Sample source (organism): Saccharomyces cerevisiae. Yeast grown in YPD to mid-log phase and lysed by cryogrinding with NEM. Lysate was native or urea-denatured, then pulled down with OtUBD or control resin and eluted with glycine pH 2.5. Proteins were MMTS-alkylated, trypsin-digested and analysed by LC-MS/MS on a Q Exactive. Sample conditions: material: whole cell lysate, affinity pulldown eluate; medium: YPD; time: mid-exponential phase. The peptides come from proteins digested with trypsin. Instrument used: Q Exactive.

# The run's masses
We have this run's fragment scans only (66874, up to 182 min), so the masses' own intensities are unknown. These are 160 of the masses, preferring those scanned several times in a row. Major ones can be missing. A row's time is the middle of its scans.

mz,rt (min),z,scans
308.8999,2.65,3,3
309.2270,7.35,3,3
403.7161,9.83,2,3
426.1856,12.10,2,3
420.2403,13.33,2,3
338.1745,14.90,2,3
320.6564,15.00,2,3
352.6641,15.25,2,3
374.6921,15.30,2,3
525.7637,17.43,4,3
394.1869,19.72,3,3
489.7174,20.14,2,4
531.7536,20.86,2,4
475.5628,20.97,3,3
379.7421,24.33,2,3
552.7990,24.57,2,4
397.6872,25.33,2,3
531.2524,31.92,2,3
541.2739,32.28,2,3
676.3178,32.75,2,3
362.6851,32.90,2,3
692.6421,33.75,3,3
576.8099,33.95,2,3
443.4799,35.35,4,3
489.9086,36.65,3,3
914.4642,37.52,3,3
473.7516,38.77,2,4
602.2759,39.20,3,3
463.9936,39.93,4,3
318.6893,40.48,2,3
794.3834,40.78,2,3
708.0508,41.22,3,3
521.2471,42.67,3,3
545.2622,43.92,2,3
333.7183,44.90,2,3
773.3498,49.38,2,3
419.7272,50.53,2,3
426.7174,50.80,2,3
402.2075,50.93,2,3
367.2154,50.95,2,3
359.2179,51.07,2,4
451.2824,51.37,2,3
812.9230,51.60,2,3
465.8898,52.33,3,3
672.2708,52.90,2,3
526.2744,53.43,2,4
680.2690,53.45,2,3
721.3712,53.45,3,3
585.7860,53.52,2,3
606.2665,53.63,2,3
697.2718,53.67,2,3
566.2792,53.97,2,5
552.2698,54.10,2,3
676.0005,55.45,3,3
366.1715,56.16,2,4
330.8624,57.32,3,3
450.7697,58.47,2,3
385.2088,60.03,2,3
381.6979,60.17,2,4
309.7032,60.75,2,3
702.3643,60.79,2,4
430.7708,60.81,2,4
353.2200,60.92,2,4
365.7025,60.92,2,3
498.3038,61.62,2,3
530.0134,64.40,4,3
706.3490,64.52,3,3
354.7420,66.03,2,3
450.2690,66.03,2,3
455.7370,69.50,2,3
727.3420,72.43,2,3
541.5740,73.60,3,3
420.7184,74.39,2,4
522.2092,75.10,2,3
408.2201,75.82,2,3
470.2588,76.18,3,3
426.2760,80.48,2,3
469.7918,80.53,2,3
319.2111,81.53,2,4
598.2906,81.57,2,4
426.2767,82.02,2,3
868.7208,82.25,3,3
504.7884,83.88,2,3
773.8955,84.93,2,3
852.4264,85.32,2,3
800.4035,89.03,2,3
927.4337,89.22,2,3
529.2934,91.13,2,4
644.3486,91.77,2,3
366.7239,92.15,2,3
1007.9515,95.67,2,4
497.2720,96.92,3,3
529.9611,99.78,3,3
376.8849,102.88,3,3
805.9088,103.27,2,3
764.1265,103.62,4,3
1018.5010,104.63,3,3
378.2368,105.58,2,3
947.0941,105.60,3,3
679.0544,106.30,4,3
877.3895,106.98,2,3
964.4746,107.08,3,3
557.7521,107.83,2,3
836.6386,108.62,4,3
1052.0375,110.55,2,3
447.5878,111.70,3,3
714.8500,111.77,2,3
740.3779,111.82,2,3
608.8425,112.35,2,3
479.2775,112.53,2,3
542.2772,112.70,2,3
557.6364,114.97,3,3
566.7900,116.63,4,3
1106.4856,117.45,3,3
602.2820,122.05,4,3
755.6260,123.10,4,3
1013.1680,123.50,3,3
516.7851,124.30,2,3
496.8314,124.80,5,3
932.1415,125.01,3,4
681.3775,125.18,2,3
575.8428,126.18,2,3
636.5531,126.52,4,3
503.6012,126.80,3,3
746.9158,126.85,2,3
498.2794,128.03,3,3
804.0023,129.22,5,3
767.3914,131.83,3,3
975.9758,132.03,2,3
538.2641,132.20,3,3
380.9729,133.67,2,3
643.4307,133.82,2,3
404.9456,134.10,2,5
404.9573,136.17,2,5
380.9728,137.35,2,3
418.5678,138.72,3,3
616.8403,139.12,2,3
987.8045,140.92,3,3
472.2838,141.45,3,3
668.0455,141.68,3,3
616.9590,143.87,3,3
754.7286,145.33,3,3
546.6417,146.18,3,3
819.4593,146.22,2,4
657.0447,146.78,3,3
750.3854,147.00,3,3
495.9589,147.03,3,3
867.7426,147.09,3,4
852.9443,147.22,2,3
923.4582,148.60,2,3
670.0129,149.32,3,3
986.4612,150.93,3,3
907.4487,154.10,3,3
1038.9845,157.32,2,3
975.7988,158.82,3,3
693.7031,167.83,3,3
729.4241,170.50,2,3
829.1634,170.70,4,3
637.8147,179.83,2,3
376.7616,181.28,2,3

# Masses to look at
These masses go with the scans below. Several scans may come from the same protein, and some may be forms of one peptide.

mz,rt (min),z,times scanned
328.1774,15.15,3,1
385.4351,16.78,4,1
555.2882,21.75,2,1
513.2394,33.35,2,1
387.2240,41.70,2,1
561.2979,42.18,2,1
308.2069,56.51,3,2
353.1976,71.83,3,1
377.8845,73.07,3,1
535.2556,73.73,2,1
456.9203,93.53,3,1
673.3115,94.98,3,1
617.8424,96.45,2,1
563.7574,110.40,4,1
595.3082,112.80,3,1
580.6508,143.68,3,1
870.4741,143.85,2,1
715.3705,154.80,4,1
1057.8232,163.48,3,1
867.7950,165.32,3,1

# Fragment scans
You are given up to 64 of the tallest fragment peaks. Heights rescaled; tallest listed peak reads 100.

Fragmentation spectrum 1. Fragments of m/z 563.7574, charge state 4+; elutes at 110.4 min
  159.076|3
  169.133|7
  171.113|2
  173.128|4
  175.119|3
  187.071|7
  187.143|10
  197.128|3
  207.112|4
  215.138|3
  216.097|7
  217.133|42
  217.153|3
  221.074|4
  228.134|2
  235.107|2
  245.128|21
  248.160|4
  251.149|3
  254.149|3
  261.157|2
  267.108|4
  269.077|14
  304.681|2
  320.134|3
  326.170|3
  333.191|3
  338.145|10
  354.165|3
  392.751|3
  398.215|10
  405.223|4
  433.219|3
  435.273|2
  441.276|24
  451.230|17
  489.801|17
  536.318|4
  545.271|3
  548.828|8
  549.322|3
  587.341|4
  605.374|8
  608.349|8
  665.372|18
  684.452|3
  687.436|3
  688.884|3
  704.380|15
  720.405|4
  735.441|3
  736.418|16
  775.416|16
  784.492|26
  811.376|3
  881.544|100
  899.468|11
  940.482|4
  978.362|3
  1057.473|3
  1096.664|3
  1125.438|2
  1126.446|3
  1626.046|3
Best hit: FC(+45.99)EGTYHLAGPMYAGPLHNK (prob. 90%)
Source protein: tRNA (guanine(26)-N(2))-dimethyltransferase, mitochondrial (TRM1, P15565)
Fragment assignments:
m/z 261.157: y2
m/z 269.077: a2
m/z 304.681: y5++
m/z 333.191: y6++
m/z 398.215: y3
m/z 608.349: y5
m/z 665.372: y6
m/z 736.418: y7
m/z 899.468: y8
m/z 1125.438: b10
m/z 1126.446: b10 iso1

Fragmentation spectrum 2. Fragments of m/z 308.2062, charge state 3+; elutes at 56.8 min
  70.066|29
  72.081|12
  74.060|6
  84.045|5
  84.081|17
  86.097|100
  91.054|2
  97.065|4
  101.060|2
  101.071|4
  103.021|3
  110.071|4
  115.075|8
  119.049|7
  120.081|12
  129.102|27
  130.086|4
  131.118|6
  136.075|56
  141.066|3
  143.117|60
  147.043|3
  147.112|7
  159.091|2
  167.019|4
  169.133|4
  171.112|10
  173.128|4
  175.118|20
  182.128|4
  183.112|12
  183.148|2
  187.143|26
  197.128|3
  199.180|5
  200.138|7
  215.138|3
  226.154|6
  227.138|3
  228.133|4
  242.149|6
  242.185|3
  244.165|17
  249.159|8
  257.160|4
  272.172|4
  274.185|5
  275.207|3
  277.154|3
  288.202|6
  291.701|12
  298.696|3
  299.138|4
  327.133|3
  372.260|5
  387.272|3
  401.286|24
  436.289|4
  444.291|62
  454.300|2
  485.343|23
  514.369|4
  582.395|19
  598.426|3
Best hit: LQVPPLKK (prob. 85%)
Source protein: tRNA (guanine(26)-N(2))-dimethyltransferase, mitochondrial (TRM1, P15565)
Fragment assignments:
m/z 70.066: imm(P)
m/z 72.081: imm(V)
m/z 74.060: y1++
m/z 84.045: imm(Q-NH3)
m/z 84.081: imm(K-NH3)
m/z 86.097: imm(L/I)
m/z 101.071: imm(Q)
m/z 129.102: y1-H2O
m/z 130.086: y1-NH3
m/z 147.112: y1
m/z 242.149: b2
m/z 275.207: y2
m/z 291.701: y5++
m/z 436.289: int PPLK
m/z 485.343: y4
m/z 582.395: y5

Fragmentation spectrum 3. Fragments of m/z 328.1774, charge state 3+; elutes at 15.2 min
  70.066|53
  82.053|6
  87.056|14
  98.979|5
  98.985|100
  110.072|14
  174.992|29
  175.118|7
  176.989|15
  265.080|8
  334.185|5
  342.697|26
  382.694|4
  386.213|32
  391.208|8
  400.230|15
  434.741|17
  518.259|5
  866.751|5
Best hit: NPSQRPQR (prob. 99%)
Source protein: Small ribosomal subunit protein eS10B (RPS10B, P46784)
Fragment assignments:
m/z 70.066: imm(P)
m/z 87.056: a1
m/z 175.118: y1
m/z 334.185: y5-NH3++
m/z 342.697: y5++
m/z 386.213: y6++
m/z 400.230: y3
m/z 434.741: y7++

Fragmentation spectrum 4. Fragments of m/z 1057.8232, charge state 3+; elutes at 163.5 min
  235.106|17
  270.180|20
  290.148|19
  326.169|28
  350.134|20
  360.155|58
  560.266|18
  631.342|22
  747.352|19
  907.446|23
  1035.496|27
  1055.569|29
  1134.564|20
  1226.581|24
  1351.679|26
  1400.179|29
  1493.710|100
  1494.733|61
Best hit: SFDPIYETYLTEM(+15.99)APFDVQEFENQLK selected as M+1 (prob. 90%)
Source protein: Probable GTPase-activating protein GYL1 (GYL1, Q04322)
Fragment assignments:
m/z 235.106: b2
m/z 326.169: int DPI
m/z 350.134: b3
m/z 360.155: int FDP
m/z 560.266: b5
m/z 631.342: y5
m/z 747.352: y12++
m/z 907.446: y7
m/z 1035.496: y8
m/z 1134.564: y9
m/z 1493.710: y12

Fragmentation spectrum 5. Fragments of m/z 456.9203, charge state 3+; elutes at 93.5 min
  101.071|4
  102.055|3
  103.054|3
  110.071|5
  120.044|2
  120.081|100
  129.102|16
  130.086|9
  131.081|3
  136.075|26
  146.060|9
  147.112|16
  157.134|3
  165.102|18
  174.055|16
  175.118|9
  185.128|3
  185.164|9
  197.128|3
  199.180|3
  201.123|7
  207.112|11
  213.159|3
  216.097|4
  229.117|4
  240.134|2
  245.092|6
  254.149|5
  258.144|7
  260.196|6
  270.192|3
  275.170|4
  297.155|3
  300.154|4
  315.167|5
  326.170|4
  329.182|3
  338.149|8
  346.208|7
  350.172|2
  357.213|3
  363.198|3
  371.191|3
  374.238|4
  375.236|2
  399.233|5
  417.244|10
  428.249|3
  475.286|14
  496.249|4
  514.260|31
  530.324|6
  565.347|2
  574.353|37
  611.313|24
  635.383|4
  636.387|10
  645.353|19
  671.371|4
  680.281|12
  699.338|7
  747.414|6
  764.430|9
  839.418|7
Best hit: RIEDPLDLAAQK (prob. 99%)
Source protein: Probable GTPase-activating protein GYL1 (GYL1, Q04322)
Fragment assignments:
m/z 101.071: imm(Q)
m/z 102.055: imm(E)
m/z 129.102: y1-H2O
m/z 130.086: y1-NH3
m/z 147.112: y1
m/z 258.144: y2-NH3
m/z 270.192: b2
m/z 275.170: y2
m/z 297.155: b5-H2O++
m/z 300.154: int DLA
m/z 326.170: int DPL
m/z 329.182: y3-NH3
m/z 346.208: y3
m/z 371.191: int DLAA
m/z 399.233: b3
m/z 417.244: y4
m/z 428.249: y8++
m/z 496.249: b4-H2O
m/z 514.260: b4
m/z 530.324: y5
m/z 611.313: b5
m/z 645.353: y6
m/z 839.418: b7

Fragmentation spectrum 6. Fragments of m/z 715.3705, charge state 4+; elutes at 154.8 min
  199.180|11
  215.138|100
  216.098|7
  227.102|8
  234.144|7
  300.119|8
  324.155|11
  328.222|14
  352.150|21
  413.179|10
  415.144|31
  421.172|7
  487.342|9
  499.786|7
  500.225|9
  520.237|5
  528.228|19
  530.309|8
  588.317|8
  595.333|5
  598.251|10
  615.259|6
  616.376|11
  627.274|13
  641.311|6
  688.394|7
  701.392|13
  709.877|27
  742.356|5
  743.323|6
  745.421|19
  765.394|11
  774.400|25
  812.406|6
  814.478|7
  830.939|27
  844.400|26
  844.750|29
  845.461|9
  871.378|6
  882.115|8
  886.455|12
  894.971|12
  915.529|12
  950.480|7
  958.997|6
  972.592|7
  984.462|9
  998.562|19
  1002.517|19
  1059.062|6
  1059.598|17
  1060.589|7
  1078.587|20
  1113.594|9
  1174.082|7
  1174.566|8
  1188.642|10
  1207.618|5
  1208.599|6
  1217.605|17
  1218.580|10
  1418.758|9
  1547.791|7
Best hit: TILPSDDLSQQLETEESKVEEALKR (prob. 99%)
Source protein: Probable GTPase-activating protein GYL1 (GYL1, Q04322)
Fragment assignments:
m/z 215.138: b2
m/z 216.098: int SQ
m/z 300.119: int PSD
m/z 328.222: b3
m/z 415.144: int PSDD
m/z 487.342: y4
m/z 528.228: int PSDDL
m/z 530.309: y9++
m/z 615.259: int PSDDLS
m/z 616.376: y5
m/z 709.877: y12++
m/z 742.356: b7
m/z 745.421: y6
m/z 765.394: y13-H2O++
m/z 774.400: y13++
m/z 830.939: y14++
m/z 882.115: y23+++
m/z 886.455: y15-NH3++
m/z 894.971: y15++
m/z 950.480: y16-NH3++
m/z 958.997: y16++
m/z 972.592: y8
m/z 1002.517: y17++
m/z 1059.062: y18++
m/z 1174.082: y20++
m/z 1188.642: y10
m/z 1208.599: y21-H2O++
m/z 1217.605: y21++
m/z 1418.758: y12
m/z 1547.791: y13

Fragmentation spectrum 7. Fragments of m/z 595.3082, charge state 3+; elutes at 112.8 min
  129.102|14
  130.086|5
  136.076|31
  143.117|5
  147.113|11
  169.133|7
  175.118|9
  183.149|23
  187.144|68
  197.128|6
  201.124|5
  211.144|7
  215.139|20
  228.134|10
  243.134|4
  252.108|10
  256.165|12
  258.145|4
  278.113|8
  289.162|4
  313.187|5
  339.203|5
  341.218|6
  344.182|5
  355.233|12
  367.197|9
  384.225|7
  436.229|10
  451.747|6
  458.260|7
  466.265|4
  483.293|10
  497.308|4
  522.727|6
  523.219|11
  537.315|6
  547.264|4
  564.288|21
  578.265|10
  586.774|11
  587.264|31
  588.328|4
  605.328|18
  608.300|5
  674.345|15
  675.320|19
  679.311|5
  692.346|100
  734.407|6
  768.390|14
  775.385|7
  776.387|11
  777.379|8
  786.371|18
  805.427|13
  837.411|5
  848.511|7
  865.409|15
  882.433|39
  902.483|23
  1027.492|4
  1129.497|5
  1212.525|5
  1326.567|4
Best hit: KETVFYNPIQQFNR (prob. 99%)
Source protein: tRNA (guanine(26)-N(2))-dimethyltransferase, mitochondrial (TRM1, P15565)
Fragment assignments:
m/z 136.076: imm(Y)
m/z 175.118: y1
m/z 183.149: int PI-CO
m/z 201.124: int TV
m/z 211.144: int PI
m/z 258.145: b2
m/z 278.113: int YN
m/z 289.162: y2
m/z 339.203: int PIQ
m/z 436.229: y3
m/z 451.747: y7++
m/z 458.260: b4
m/z 547.264: y4-NH3
m/z 564.288: y4
m/z 605.328: b5
m/z 675.320: y5-NH3
m/z 692.346: y5
m/z 768.390: b6
m/z 805.427: y6
m/z 865.409: b7-NH3
m/z 882.433: b7
m/z 902.483: y7

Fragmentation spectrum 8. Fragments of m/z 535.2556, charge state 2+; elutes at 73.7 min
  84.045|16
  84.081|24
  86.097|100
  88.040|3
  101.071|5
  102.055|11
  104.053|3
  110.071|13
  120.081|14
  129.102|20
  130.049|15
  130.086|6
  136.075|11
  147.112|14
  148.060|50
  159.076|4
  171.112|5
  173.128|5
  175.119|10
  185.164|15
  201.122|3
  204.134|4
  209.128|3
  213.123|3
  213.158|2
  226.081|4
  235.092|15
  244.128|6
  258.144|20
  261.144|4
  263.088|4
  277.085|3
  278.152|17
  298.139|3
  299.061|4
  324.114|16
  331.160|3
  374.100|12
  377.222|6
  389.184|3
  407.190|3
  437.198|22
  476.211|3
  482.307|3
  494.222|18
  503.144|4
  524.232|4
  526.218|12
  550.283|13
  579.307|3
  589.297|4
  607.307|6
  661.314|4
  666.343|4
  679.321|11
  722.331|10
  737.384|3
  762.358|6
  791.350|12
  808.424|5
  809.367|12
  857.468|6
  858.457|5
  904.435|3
Best hit: KDYSIDSIE (prob. 99%)
Source protein: Polyamine transporter 3 (TPO3, Q06451)
Fragment assignments:
m/z 84.045: imm(E-H2O)
m/z 84.081: imm(K-NH3)
m/z 86.097: imm(L/I)
m/z 88.040: imm(D)
m/z 102.055: imm(E)
m/z 130.049: y1-H2O
m/z 136.075: imm(Y)
m/z 148.060: y1
m/z 244.128: b2
m/z 261.144: y2
m/z 389.184: b3-H2O
m/z 407.190: b3
m/z 476.211: b4-H2O
m/z 494.222: b4
m/z 579.307: a5
m/z 589.297: b5-H2O
m/z 607.307: b5
m/z 722.331: b6
m/z 791.350: b7-H2O
m/z 809.367: b7
m/z 904.435: b8-H2O

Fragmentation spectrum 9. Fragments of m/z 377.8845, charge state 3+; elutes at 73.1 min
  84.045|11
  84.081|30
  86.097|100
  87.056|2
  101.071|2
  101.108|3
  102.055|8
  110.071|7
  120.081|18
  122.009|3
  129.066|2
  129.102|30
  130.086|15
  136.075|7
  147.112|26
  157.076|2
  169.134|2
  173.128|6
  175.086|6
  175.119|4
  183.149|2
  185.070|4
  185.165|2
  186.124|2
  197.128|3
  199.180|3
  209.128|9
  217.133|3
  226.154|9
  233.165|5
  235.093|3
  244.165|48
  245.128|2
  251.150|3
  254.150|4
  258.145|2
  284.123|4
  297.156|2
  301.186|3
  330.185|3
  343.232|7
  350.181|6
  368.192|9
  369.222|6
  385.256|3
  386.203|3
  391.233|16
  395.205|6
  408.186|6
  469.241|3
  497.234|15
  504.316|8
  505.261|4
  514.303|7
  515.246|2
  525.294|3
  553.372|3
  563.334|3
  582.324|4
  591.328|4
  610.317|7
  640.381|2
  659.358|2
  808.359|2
Best hit: EGKAEILFPK (prob. 99%)
Source protein: tRNA (guanine(26)-N(2))-dimethyltransferase, mitochondrial (TRM1, P15565)
Fragment assignments:
m/z 84.045: imm(E-H2O)
m/z 84.081: imm(K-NH3)
m/z 86.097: imm(L/I)
m/z 101.108: imm(K)
m/z 102.055: a1
m/z 120.081: imm(F)
m/z 129.102: y1-H2O
m/z 130.086: y1-NH3
m/z 147.112: y1
m/z 186.124: int GK
m/z 217.133: int FP-CO
m/z 226.154: y2-H2O
m/z 244.165: y2
m/z 245.128: int FP
m/z 297.156: b3-H2O
m/z 368.192: b4-H2O
m/z 386.203: b4
m/z 391.233: y3
m/z 497.234: b5-H2O
m/z 504.316: y4
m/z 515.246: b5
m/z 610.317: b6-H2O

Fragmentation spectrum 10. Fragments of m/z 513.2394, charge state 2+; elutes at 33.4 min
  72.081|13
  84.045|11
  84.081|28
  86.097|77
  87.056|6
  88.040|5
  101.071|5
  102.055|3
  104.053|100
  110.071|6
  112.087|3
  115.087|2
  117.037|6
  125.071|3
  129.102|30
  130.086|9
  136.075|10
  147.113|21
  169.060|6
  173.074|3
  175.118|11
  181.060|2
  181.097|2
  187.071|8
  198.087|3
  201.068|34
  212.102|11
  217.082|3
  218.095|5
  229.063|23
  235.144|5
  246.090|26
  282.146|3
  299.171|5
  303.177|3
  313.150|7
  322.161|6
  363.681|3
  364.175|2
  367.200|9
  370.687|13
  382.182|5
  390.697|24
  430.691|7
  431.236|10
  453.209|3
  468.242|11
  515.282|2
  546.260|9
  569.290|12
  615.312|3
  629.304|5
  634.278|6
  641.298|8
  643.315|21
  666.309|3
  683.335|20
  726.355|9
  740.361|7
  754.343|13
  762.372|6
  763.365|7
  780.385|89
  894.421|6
Best hit: MNPNTTGYK (prob. 99%)
Source protein: tRNA (guanine(26)-N(2))-dimethyltransferase, mitochondrial (TRM1, P15565)
Fragment assignments:
m/z 84.081: imm(K-NH3)
m/z 87.056: imm(N)
m/z 104.053: imm(M)
m/z 129.102: y1-H2O
m/z 130.086: y1-NH3
m/z 136.075: imm(Y)
m/z 147.113: y1
m/z 212.102: int NP
m/z 218.095: a2
m/z 229.063: b2-NH3
m/z 246.090: b2
m/z 313.150: int PNT
m/z 367.200: y3
m/z 382.182: y7-NH3++
m/z 390.697: y7++
m/z 468.242: y4
m/z 569.290: y5
m/z 634.278: int PNTTGY
m/z 666.309: y6-NH3
m/z 683.335: y6
m/z 762.372: y7-H2O
m/z 763.365: y7-NH3
m/z 780.385: y7
m/z 894.421: y8

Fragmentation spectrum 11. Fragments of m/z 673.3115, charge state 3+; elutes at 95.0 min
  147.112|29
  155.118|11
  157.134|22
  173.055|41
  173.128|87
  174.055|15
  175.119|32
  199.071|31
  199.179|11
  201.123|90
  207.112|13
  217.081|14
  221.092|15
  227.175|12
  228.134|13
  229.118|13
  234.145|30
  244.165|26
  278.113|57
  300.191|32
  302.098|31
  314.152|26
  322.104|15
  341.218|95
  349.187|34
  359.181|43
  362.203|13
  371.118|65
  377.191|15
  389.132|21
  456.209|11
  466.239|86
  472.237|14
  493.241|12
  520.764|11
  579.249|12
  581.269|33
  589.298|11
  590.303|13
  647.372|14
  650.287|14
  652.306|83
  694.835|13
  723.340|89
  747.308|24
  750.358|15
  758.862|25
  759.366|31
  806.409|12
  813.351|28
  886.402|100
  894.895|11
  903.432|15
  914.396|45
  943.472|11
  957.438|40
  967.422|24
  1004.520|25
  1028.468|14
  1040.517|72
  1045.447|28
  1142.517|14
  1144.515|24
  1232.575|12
Best hit: DGESIGAFSNPHEALMQSK (prob. 99%)
Source protein: Probable GTPase-activating protein GYL1 (GYL1, Q04322)
Fragment assignments:
m/z 147.112: y1
m/z 173.055: b2
m/z 234.145: y2
m/z 302.098: b3
m/z 362.203: y3
m/z 371.118: b4-H2O
m/z 389.132: b4
m/z 472.237: y8++
m/z 493.241: y4
m/z 520.764: y9++
m/z 589.298: y5-NH3
m/z 694.835: y12++
m/z 750.358: y14-NH3++
m/z 758.862: y14++
m/z 759.366: y14++ iso1
m/z 806.409: y7
m/z 943.472: y8
m/z 1040.517: y9

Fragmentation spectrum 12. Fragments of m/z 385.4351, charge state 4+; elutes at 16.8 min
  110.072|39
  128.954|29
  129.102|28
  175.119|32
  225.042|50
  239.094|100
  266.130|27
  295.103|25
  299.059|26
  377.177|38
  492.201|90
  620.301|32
Best hit: TPHQTQPEKDSDR (prob. 90%)
Source protein: Probable GTPase-activating protein GYL1 (GYL1, Q04322)
Fragment assignments:
m/z 110.072: imm(H)
m/z 175.119: y1
m/z 377.177: y3
m/z 492.201: y4
m/z 620.301: y5

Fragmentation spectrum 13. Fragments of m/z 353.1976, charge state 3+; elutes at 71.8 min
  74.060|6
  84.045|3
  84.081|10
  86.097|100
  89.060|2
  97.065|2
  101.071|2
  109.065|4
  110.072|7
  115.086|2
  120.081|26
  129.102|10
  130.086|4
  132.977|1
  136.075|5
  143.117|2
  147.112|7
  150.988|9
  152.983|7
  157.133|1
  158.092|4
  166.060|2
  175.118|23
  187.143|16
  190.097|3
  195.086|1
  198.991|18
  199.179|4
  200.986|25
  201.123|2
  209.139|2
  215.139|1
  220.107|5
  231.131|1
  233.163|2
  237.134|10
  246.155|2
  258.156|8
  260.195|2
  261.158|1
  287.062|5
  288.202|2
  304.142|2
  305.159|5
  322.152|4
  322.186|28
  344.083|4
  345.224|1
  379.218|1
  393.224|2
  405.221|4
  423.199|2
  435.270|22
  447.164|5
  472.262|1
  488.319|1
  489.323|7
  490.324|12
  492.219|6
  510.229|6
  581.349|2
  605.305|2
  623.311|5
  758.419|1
Best hit: VHGESLIFR (prob. 99%)
Source protein: Protein BCH2 (BCH2, P36122)
Fragment assignments:
m/z 84.045: imm(E-H2O)
m/z 86.097: imm(L/I)
m/z 110.072: imm(H)
m/z 120.081: imm(F)
m/z 158.092: y1-NH3
m/z 175.118: y1
m/z 195.086: int HG
m/z 201.123: int SL
m/z 209.139: a2
m/z 233.163: int IF-CO
m/z 237.134: b2
m/z 261.158: int IF
m/z 305.159: y2-NH3
m/z 322.186: y2
m/z 423.199: b4
m/z 435.270: y3
m/z 492.219: b5-H2O
m/z 510.229: b5
m/z 605.305: b6-H2O
m/z 623.311: b6

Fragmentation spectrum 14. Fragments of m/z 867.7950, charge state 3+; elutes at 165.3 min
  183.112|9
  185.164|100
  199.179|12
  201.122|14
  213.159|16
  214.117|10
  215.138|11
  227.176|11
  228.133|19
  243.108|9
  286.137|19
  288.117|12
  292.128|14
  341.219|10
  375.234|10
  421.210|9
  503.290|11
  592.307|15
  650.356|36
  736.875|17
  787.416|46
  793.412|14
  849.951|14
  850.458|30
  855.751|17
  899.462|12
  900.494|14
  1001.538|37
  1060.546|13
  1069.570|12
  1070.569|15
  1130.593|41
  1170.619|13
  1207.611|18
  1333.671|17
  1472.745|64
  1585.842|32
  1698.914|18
Best hit: VIGDYQNILINDIETLHFQLSR (prob. 99%)
Source protein: Probable GTPase-activating protein GYL1 (GYL1, Q04322)
Fragment assignments:
m/z 183.112: int LS-H2O
m/z 185.164: a2
m/z 199.179: int IL-CO
m/z 201.122: int LS
m/z 213.159: b2
m/z 215.138: int TL
m/z 227.176: int IL
m/z 228.133: int NI
m/z 243.108: int QN
m/z 286.137: int IGD
m/z 292.128: int YQ
m/z 341.219: int NIL
m/z 375.234: y3
m/z 503.290: y4
m/z 650.356: y5
m/z 736.875: y12++
m/z 787.416: y6
m/z 793.412: y13++
m/z 849.951: y14++
m/z 900.494: y7
m/z 1001.538: y8
m/z 1130.593: y9
m/z 1170.619: b20++
m/z 1472.745: y12
m/z 1585.842: y13
m/z 1698.914: y14

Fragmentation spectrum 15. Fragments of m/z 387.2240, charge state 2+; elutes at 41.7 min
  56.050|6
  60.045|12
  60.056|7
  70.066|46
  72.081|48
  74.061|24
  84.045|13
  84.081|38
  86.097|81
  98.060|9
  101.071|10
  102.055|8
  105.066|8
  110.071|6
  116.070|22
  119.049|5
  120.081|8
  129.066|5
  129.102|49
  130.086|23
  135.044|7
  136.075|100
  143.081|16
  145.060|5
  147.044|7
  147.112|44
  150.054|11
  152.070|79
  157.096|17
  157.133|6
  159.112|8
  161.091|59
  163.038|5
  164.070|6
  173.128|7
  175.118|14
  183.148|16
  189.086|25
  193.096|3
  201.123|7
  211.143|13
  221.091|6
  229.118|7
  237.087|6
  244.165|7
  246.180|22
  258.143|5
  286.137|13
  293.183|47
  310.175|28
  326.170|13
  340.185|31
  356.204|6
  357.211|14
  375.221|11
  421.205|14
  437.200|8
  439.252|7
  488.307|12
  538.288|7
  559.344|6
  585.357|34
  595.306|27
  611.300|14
Best hit: TSPIEVK (prob. 99%)
Source protein: tRNA (guanine(26)-N(2))-dimethyltransferase, mitochondrial (TRM1, P15565)
Fragment assignments:
m/z 60.045: imm(S)
m/z 70.066: imm(P)
m/z 72.081: imm(V)
m/z 74.061: a1
m/z 84.045: imm(E-H2O)
m/z 84.081: imm(K-NH3)
m/z 86.097: imm(L/I)
m/z 102.055: imm(E)
m/z 129.102: y1-H2O
m/z 130.086: y1-NH3
m/z 147.112: y1
m/z 161.091: a2
m/z 183.148: int PI-CO
m/z 189.086: b2
m/z 201.123: int EV-CO
m/z 211.143: int PI
m/z 229.118: int EV
m/z 246.180: y2
m/z 258.143: a3
m/z 286.137: b3
m/z 293.183: y5++
m/z 340.185: int PIE
m/z 357.211: y3-H2O
m/z 375.221: y3
m/z 439.252: int PIEV
m/z 488.307: y4
m/z 585.357: y5

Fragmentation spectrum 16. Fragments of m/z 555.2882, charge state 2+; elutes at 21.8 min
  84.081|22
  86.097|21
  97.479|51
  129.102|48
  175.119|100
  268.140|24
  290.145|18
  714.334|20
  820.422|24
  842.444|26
Best hit: (-17.03)-QRKPTPEDR (prob. 99%)
Source protein: Polyamine transporter 3 (TPO3, Q06451) (or a close relative)
Fragment assignments:
m/z 84.081: imm(K-NH3)
m/z 175.119: y1
m/z 268.140: b2
m/z 290.145: y2
m/z 714.334: y6
m/z 820.422: b7
m/z 842.444: y7

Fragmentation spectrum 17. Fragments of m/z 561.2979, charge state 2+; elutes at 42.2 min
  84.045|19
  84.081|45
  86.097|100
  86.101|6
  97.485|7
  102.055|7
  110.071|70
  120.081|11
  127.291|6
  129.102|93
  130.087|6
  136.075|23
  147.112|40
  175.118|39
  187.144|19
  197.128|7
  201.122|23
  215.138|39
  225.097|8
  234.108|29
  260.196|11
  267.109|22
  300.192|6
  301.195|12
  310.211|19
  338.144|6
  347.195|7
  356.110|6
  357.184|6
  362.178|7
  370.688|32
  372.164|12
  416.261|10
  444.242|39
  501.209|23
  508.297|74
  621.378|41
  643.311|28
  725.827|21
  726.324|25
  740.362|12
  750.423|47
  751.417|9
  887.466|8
Best hit: YAHEIPHVR (prob. 98%)
Source protein: tRNA (guanine(26)-N(2))-dimethyltransferase, mitochondrial (TRM1, P15565)
Fragment assignments:
m/z 84.045: imm(E-H2O)
m/z 86.097: imm(L/I)
m/z 102.055: imm(E)
m/z 110.071: imm(H)
m/z 136.075: imm(Y)
m/z 175.118: y1
m/z 267.109: int HE
m/z 338.144: int AHE
m/z 372.164: b3
m/z 444.242: y7++
m/z 501.209: b4
m/z 508.297: y4
m/z 621.378: y5
m/z 750.423: y6

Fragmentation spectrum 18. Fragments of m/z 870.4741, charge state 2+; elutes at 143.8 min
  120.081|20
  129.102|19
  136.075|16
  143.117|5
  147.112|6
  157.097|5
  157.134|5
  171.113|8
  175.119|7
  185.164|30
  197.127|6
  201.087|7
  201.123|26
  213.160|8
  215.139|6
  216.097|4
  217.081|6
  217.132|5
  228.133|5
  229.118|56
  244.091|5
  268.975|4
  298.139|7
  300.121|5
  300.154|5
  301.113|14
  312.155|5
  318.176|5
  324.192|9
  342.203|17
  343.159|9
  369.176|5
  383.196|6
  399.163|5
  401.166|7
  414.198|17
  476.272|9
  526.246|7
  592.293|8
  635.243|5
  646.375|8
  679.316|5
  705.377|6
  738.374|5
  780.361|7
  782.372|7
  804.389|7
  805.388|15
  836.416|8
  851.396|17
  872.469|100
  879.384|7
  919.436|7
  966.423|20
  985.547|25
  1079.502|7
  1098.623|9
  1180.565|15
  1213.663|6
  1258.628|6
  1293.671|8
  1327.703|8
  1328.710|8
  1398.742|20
Best hit: EVIANDLLPEAVESIK (prob. 99%)
Source protein: tRNA (guanine(26)-N(2))-dimethyltransferase, mitochondrial (TRM1, P15565)
Fragment assignments:
m/z 129.102: y1-H2O
m/z 143.117: int AV-CO
m/z 147.112: y1
m/z 171.113: int AV
m/z 185.164: int VI-CO
m/z 201.087: int EA
m/z 201.123: a2
m/z 213.160: int VI
m/z 217.081: int ES
m/z 229.118: b2
m/z 298.139: int PEA
m/z 300.154: int EAV
m/z 301.113: int AND
m/z 324.192: b3-H2O
m/z 342.203: b3
m/z 343.159: int NDL
m/z 414.198: int IAND
m/z 476.272: y4
m/z 526.246: int PEAVE
m/z 646.375: y6
m/z 738.374: b7-NH3
m/z 872.469: y8
m/z 985.547: y9
m/z 1098.623: y10
m/z 1213.663: y11
m/z 1327.703: y12
m/z 1328.710: y12 iso1
m/z 1398.742: y13

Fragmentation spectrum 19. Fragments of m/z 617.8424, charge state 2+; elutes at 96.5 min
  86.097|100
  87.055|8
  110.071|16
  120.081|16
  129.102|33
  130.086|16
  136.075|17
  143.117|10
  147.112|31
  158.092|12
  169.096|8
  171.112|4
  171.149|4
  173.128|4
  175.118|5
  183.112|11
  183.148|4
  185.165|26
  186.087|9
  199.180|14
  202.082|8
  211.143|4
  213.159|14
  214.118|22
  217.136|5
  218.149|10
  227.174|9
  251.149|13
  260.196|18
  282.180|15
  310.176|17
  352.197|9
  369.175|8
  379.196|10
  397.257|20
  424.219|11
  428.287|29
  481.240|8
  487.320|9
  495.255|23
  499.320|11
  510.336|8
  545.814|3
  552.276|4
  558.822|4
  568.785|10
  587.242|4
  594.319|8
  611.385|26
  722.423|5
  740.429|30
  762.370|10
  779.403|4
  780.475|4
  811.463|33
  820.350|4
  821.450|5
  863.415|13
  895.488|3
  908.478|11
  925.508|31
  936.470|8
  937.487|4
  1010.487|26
Best hit: (-17.03)-QVVNAETLHLK (prob. 99%)
Source protein: Probable GTPase-activating protein GYL1 (GYL1, Q04322)
Fragment assignments:
m/z 86.097: imm(L/I)
m/z 87.055: imm(N)
m/z 110.071: imm(H)
m/z 129.102: y1-H2O
m/z 130.086: y1-NH3
m/z 147.112: y1
m/z 158.092: int NA-CO
m/z 183.112: a2
m/z 186.087: int NA
m/z 214.118: int VN
m/z 251.149: int LH
m/z 260.196: y2
m/z 282.180: a3
m/z 310.176: b3
m/z 352.197: int TLH
m/z 397.257: y3
m/z 424.219: b4
m/z 481.240: int ETLH
m/z 495.255: b5
m/z 510.336: y4
m/z 611.385: y5
m/z 722.423: y6-H2O
m/z 740.429: y6
m/z 811.463: y7
m/z 908.478: y8-NH3
m/z 925.508: y8

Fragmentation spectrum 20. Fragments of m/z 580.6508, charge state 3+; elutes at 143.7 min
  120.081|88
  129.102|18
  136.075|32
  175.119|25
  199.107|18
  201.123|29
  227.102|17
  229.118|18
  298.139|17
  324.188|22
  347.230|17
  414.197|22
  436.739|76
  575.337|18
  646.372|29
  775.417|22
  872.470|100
Same neutral mass as scan 18, in a different charge state and at about the same time. The peaks in common include that scan's b2, y6 and y8.
Best hit: EVIANDLLPEAVESIK (prob. 90%)
Source protein: tRNA (guanine(26)-N(2))-dimethyltransferase, mitochondrial (TRM1, P15565)
Fragment assignments:
m/z 129.102: y1-H2O
m/z 199.107: int PE-CO
m/z 201.123: a2
m/z 227.102: int PE
m/z 229.118: b2
m/z 298.139: int PEA
m/z 324.188: b3-H2O
m/z 347.230: y3
m/z 414.197: int IAND
m/z 436.739: y8++
m/z 575.337: y5
m/z 646.372: y6
m/z 775.417: y7
m/z 872.470: y8

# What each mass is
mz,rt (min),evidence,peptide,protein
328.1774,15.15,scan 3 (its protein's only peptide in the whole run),NPSQRPQR,RPS10B (rests on one peptide)
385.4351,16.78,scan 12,TPHQTQPEKDSDR,GYL1
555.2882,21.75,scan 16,(-17.03)-QRKPTPEDR,TPO3 (or a close relative)
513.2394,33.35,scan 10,MNPNTTGYK,TRM1
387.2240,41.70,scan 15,TSPIEVK,TRM1
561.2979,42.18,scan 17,YAHEIPHVR,TRM1
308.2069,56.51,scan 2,LQVPPLKK,TRM1
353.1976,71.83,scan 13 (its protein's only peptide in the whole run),VHGESLIFR,BCH2 (rests on one peptide)
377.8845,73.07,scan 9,EGKAEILFPK,TRM1
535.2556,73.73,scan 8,KDYSIDSIE,TPO3
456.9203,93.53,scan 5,RIEDPLDLAAQK,GYL1
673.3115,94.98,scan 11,DGESIGAFSNPHEALMQSK,GYL1
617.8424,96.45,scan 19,(-17.03)-QVVNAETLHLK,GYL1
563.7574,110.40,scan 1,FC(+45.99)EGTYHLAGPMYAGPLHNK,TRM1
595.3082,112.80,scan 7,KETVFYNPIQQFNR,TRM1
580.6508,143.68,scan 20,EVIANDLLPEAVESIK,TRM1
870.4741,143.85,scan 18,EVIANDLLPEAVESIK,TRM1
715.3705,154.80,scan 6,TILPSDDLSQQLETEESKVEEALKR,GYL1
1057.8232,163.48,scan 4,SFDPIYETYLTEM(+15.99)APFDVQEFENQLK selected as M+1,GYL1
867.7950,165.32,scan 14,VIGDYQNILINDIETLHFQLSR,GYL1

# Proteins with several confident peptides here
- Scans 1, 2, 7, 9, 10, 15, 17, 18 and 20: 8 peptides of tRNA (guanine(26)-N(2))-dimethyltransferase, mitochondrial (TRM1, P15565). These scans cover residues 47-70, 150-174, 312-318, 372-391, 447-454 and 502-510 of its 570 residues.
- Scans 4, 5, 6, 11, 12, 14 and 19: 7 peptides of Probable GTPase-activating protein GYL1 (GYL1, Q04322). These scans cover residues 17-29, 70-88, 97-121, 168-178, 209-220, 275-296 and 317-342 of its 720 residues.
- Scans 8 and 16: 2 peptides of Polyamine transporter 3 (TPO3, Q06451). These scans cover residues 479-487 and 614-622 of its 622 residues. 1 of the peptides could also come from a close relative.